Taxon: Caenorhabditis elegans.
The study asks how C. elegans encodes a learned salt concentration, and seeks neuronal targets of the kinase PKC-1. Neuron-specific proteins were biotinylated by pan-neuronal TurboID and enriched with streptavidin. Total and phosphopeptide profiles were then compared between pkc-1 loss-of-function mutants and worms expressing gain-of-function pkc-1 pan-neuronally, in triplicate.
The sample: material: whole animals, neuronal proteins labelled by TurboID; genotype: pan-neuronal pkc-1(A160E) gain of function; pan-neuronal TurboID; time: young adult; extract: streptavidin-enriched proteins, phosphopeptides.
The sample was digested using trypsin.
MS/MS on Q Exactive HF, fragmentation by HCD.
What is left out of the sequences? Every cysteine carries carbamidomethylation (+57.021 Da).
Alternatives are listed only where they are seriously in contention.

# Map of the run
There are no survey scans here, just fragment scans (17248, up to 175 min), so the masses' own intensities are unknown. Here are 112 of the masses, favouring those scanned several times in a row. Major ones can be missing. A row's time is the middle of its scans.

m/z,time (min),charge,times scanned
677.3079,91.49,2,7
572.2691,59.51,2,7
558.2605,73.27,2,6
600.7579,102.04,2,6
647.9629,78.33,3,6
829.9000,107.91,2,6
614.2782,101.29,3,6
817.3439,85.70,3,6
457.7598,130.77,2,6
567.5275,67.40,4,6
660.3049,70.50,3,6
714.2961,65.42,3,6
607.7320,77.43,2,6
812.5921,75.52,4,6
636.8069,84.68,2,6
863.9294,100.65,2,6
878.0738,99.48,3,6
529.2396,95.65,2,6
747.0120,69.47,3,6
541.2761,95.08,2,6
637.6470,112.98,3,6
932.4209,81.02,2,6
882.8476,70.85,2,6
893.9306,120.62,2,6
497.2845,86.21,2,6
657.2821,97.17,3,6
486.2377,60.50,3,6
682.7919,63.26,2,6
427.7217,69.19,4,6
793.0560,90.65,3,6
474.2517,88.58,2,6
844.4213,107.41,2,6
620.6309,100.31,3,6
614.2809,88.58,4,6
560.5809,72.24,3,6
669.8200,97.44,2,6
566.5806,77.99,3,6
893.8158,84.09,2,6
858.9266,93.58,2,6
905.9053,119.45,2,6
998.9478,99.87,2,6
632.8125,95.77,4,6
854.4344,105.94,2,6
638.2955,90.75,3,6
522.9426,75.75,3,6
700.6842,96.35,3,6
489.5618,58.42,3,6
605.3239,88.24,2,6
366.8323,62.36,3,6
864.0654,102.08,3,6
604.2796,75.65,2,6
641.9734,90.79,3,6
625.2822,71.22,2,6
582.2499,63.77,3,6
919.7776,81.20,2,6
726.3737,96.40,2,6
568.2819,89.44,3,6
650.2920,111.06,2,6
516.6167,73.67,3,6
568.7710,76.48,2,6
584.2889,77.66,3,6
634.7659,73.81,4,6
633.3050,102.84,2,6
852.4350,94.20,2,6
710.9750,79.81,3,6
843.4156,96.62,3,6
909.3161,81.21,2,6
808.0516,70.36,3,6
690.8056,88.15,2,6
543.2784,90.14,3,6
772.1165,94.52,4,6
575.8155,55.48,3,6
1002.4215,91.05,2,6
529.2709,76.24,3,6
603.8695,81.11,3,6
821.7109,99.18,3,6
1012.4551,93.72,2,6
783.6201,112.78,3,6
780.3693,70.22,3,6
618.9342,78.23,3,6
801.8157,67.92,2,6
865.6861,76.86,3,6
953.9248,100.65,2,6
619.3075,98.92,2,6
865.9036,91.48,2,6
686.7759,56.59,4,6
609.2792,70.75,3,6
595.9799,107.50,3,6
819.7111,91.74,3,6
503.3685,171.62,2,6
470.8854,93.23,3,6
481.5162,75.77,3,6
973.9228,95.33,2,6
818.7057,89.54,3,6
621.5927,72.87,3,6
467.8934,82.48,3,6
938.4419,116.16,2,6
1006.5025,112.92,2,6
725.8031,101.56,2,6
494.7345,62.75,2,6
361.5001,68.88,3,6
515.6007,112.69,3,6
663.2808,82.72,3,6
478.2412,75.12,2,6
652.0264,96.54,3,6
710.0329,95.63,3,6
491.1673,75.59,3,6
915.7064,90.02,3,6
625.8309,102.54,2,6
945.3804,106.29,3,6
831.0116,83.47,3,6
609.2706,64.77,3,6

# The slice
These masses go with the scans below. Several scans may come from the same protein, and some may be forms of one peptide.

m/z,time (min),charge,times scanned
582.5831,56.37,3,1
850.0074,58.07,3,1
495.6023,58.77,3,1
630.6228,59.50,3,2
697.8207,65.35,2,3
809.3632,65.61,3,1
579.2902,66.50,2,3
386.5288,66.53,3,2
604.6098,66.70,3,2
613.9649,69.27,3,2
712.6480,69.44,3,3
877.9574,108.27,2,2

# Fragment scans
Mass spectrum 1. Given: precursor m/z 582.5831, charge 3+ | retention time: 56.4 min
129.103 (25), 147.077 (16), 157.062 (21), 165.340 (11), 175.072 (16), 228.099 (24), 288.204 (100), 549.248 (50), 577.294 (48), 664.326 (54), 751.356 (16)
Match: SSAPKGDS(+79.97)ANSSSSDIR [tentative]; alternatively SS(+79.97)APKGDSANSSSSDIR [speculative]; alternatively S(+79.97)SAPKGDSANSSSSDIR [speculative]
Marked peaks, assuming the first: a2 at 147.077, b2-H2O at 157.062, b2 at 175.072, b3-H2O at 228.099, y2 at 288.204, y5 at 577.294, y6 at 664.326, y7 at 751.356

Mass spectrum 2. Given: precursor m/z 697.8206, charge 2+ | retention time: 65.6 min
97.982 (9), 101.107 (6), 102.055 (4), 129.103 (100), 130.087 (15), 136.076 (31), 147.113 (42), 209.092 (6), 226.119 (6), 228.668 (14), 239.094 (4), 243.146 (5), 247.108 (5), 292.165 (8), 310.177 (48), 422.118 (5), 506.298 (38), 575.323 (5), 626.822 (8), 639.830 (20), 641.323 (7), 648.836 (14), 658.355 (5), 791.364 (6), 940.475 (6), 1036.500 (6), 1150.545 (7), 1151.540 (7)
Match: KNNTYTS(+79.97)PVYK [good]
Marked peaks: a1 at 101.107, y1-H2O at 129.103, y1-NH3 at 130.087, imm(Y) at 136.076, y1 at 147.113, b2-NH3 at 226.119, b2 at 243.146, y2-H2O at 292.165, y2 at 310.177, y4 at 506.298, y5-H3PO4 at 575.323, precursor-H3PO4++ at 648.836, b7-H3PO4 at 791.364, y8-H3PO4 at 940.475, b10-H3PO4 at 1150.545, b10-H3PO4 isotope at 1151.540

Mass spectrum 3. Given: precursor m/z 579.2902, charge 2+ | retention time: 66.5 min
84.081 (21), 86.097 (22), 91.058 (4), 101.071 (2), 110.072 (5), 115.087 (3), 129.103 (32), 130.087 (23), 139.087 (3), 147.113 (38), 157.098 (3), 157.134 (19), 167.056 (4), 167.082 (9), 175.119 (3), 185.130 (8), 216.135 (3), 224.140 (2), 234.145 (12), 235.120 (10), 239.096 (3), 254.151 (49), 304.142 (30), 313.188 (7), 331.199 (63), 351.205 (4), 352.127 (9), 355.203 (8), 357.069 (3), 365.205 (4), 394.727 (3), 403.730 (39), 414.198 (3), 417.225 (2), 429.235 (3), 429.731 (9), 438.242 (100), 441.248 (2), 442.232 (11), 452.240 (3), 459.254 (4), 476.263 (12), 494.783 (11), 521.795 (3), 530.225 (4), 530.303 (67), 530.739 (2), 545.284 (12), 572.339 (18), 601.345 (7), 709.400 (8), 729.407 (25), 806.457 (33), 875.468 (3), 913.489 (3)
Match: ALS(+79.97)PHIQPSK [firm]
Marked peaks: imm(K-NH3) at 84.081, imm(L/I) at 86.097, imm(Q) at 101.071, imm(H) at 110.072, y1-H2O at 129.103, y1-NH3 at 130.087, y1 at 147.113, a2 at 157.134, b2 at 185.130, y2-H2O at 216.135, y2 at 234.145, int. PH at 235.120, b3-H3PO4 at 254.151, y3-H2O at 313.188, y3 at 331.199, b4-H3PO4 at 351.205, b3 at 352.127, y6++ at 355.203, b7-H3PO4++ at 365.205, y7-H2O++ at 394.727, y7++ at 403.730, b7++ at 414.198, y8-H3PO4++ at 438.242, y4-H2O at 441.248, y4-NH3 at 442.232, y4 at 459.254, int. PHIQ at 476.263, y9-H3PO4++ at 494.783, precursor-H3PO4++ at 530.303, y5 at 572.339, b6-H3PO4 at 601.345, y6 at 709.400, b7-H3PO4 at 729.407, y7 at 806.457, y8-H3PO4 at 875.468, b9-H3PO4 at 913.489

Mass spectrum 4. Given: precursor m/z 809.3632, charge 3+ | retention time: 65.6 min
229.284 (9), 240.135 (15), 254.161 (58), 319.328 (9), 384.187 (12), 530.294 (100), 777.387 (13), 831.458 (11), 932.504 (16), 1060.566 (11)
Match: RPGT(+79.97)EDDEEEKQTTSIPGTQK [good]
Marked peaks: b2 at 254.161, int. PGTQ at 384.187, y5 at 530.294, y8 at 831.458, y9 at 932.504, y10 at 1060.566

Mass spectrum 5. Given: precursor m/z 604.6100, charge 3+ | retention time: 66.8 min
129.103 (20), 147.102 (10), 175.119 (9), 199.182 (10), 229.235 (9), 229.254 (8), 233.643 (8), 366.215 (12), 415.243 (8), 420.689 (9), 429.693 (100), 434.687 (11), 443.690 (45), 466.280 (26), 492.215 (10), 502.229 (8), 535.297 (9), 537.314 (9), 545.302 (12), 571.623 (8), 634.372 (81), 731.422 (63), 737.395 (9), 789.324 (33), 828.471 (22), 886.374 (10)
Match: SREESMS(+79.97)PPPPAPPPR [fair]; alternatively SREES(+79.97)MSPPPPAPPPR [speculative]
Marked peaks, assuming the first: y1 at 175.119, y4++ at 233.643, y7++ at 366.215, b8-H3PO4++ at 443.690, y4 at 466.280, b9-H3PO4++ at 492.215, b4 at 502.229, y5 at 537.314, y6 at 634.372, y7 at 731.422, b7-H3PO4 at 789.324, y8 at 828.471, b8-H3PO4 at 886.374

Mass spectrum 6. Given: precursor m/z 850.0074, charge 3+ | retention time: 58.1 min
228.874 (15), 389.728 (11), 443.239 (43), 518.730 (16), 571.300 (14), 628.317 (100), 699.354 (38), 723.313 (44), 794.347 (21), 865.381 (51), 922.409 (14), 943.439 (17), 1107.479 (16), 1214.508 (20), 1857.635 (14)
Match: HQEQAEAAGGGAEDS(+79.97)SDEAGGAGGGPR [tentative]; alternatively HQEQAEAAGGGAEDSS(+79.97)DEAGGAGGGPR [tentative]
Marked peaks, assuming the first: y5 at 443.239, b11++ at 518.730, y7 at 571.300, y8 at 628.317, y9 at 699.354, b6 at 723.313, b7 at 794.347, b8 at 865.381, b9 at 922.409, y11 at 943.439, b12 at 1107.479, y14-H3PO4 at 1214.508

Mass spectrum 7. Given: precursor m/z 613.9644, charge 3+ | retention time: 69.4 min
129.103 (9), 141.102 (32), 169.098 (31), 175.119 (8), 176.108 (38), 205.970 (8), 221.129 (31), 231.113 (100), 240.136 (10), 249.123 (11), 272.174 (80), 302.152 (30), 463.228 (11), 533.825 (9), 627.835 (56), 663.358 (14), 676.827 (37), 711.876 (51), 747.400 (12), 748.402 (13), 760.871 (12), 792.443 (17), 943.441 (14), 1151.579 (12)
Match: FTAPAPVEHPKPES(+79.97)PR [good]
Marked peaks: int. AP-CO at 141.102, int. AP at 169.098, y1 at 175.119, a2 at 221.129, b2-H2O at 231.113, int. APA at 240.136, b2 at 249.123, y2 at 272.174, b3-H2O at 302.152, b12-H2O++ at 627.835, y12-H3PO4++ at 663.358, y11++ at 676.827, y13-H3PO4++ at 711.876, y14-H3PO4++ at 747.400, y13++ at 760.871, y7-H3PO4 at 792.443

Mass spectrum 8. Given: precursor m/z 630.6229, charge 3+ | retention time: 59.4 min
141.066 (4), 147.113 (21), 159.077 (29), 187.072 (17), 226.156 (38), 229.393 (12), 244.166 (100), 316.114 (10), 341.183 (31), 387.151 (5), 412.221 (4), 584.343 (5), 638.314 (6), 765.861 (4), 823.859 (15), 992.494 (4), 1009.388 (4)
Match: DAEAST(+79.97)PKEPEAPKDPK [fair]; alternatively DAEAS(+79.97)TPKEPEAPKDPK [speculative]
Marked peaks, assuming the first: y1 at 147.113, a2 at 159.077, b2 at 187.072, y2-H2O at 226.156, y2 at 244.166, b3 at 316.114, y3-H2O at 341.183, b4 at 387.151, int. APKD at 412.221, y5 at 584.343, int. PEAPKD at 638.314, b15++ at 823.859, b9 at 1009.388

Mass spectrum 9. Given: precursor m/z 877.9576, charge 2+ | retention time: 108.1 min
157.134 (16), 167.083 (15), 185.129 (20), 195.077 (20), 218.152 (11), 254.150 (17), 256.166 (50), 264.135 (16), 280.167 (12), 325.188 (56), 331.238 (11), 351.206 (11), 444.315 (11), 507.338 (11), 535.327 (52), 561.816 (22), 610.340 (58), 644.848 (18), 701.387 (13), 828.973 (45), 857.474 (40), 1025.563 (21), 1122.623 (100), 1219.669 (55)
Match: ALALS(+79.97)PPPAPSNDLLAK [firm]
Marked peaks: a2 at 157.134, b2 at 185.129, y2 at 218.152, b3 at 256.166, y3 at 331.238, y4 at 444.315, b6-H3PO4 at 535.327, y11++ at 561.816, y12++ at 610.340, y13-H3PO4++ at 644.848, y14-H3PO4++ at 701.387, precursor-H3PO4++ at 828.973, y8 at 857.474, y10 at 1025.563, y11 at 1122.623, y12 at 1219.669

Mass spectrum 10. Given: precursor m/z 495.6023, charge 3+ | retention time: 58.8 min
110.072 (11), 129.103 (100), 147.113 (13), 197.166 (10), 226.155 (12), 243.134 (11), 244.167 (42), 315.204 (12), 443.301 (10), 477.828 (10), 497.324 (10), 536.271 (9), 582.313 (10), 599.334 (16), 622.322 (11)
Match: KIEEVAEQDKAPK [firm]
Marked peaks: y1-H2O at 129.103, y1 at 147.113, y2-H2O at 226.155, y2 at 244.167, y3 at 315.204, y4 at 443.301, b5-NH3 at 582.313, b5 at 599.334, y11++ at 622.322

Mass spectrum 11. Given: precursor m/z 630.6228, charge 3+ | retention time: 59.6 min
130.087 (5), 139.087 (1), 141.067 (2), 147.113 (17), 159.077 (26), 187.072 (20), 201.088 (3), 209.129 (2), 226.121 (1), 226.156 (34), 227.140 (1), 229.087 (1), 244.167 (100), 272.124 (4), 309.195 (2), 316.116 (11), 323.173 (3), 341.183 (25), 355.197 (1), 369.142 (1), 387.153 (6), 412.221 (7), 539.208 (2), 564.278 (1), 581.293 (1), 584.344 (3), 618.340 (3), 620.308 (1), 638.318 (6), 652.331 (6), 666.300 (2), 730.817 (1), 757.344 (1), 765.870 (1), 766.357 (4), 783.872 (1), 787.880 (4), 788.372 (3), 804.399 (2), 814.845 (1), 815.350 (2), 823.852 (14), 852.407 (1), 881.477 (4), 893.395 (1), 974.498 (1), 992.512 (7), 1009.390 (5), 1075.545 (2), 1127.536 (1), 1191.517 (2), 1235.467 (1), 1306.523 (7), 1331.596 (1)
Match: DAEAST(+79.97)PKEPEAPKDPK [fair]; alternatively DAEAS(+79.97)TPKEPEAPKDPK [speculative]
Marked peaks, assuming the first: y1-NH3 at 130.087, y1 at 147.113, a2 at 159.077, b2 at 187.072, int. AE at 201.088, y2-H2O at 226.156, y2-NH3 at 227.140, y2 at 244.167, int. AEA at 272.124, b3 at 316.116, y3-H2O at 341.183, int. PKE at 355.197, b4-H2O at 369.142, b4 at 387.153, int. APKD at 412.221, int. PKEPE at 581.293, y5 at 584.344, y11++ at 618.340, int. PEAPKD at 638.318, int. PKEPEA at 652.331, y14++ at 787.880, b15-H2O++ at 814.845, b15-H2O++ isotope at 815.350, b15++ at 823.852, y15++ at 852.407, y8 at 881.477, y9-H2O at 992.512, b9 at 1009.390, b12 at 1306.523

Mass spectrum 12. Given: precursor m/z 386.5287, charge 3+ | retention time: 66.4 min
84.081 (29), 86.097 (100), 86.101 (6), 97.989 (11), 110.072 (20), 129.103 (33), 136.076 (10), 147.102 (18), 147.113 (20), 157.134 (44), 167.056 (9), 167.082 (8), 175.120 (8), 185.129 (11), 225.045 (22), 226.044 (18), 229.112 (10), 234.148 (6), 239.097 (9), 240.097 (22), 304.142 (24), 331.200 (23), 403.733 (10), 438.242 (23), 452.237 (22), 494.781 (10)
Same neutral mass as scan 3, at another charge and at about the same time. The peaks in common include scan 3's b2, y1, y2, y3 and y7++.
Match: ALS(+79.97)PHIQPSK [firm]
Marked peaks: imm(K-NH3) at 84.081, imm(L/I) at 86.097, imm(H) at 110.072, y1-H2O at 129.103, y1 at 147.113, a2 at 157.134, b2 at 185.129, y2 at 234.148, y3 at 331.200, y7++ at 403.733, y8-H3PO4++ at 438.242, y9-H3PO4++ at 494.781

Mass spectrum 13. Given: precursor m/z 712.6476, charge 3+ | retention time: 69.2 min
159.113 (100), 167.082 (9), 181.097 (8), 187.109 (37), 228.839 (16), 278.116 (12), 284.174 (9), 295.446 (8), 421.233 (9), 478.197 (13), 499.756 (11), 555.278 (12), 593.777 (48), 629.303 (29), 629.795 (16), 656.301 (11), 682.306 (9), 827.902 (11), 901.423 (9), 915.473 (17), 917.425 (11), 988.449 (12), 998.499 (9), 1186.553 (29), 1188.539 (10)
Match: SVES(+79.97)PEAVAPTSSTYEHHK [good]
Marked peaks: a2 at 159.113, b2 at 187.109, y2 at 284.174, y3 at 421.233, y10++ at 593.777, y11++ at 629.303, b7-H3PO4 at 682.306, y7 at 901.423, y8 at 988.449, y10 at 1186.553

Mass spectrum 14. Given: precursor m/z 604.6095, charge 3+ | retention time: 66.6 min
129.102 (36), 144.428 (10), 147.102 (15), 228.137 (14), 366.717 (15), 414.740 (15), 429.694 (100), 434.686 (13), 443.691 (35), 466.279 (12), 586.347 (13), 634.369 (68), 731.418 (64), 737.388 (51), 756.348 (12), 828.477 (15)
Match: SREESMS(+79.97)PPPPAPPPR [fair]; alternatively S(+79.97)REESMSPPPPAPPPR [speculative]; alternatively SREES(+79.97)MSPPPPAPPPR [speculative]
Marked peaks, assuming the first: y8++ at 414.740, b8-H3PO4++ at 443.691, y4 at 466.279, y6 at 634.369, y7 at 731.418, y8 at 828.477

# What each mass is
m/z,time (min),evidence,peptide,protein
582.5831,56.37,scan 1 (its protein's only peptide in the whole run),SSAPKGDS(+79.97)ANSSSSDIR (site uncertain),gex-2 (rests on one peptide)
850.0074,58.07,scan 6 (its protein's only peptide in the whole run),HQEQAEAAGGGAEDS(+79.97)SDEAGGAGGGPR (site uncertain),dys-1 (rests on one peptide)
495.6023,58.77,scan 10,KIEEVAEQDKAPK,chdp-1
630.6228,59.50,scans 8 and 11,DAEAST(+79.97)PKEPEAPKDPK (site uncertain),chdp-1
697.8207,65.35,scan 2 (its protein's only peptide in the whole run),KNNTYTS(+79.97)PVYK,rbm-12 (rests on one peptide)
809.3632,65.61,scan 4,RPGT(+79.97)EDDEEEKQTTSIPGTQK,vps-26
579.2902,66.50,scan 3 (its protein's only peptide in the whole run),ALS(+79.97)PHIQPSK,add-2 (rests on one peptide)
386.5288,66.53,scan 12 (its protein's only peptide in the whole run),ALS(+79.97)PHIQPSK,add-2 (rests on one peptide)
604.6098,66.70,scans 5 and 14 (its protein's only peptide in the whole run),SREESMS(+79.97)PPPPAPPPR (site uncertain),mig-15 (rests on one peptide)
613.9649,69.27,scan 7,FTAPAPVEHPKPES(+79.97)PR,vps-26
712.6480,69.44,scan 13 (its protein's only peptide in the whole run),SVES(+79.97)PEAVAPTSSTYEHHK,wdr-20 (rests on one peptide)
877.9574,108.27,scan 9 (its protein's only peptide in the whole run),ALALS(+79.97)PPPAPSNDLLAK,lin-9 (rests on one peptide)

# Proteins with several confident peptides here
- Scans 4 and 7: 2 peptides of Vacuolar protein sorting-associated protein 26 (vps-26, O01258). These scans cover residues 303-339 of its 356 residues.
- Scans 8, 10 and 11: 2 peptides of Calponin homology domain-containing protein (chdp-1, P91027). These scans cover residues 7-19 and 89-105 of its 338 residues.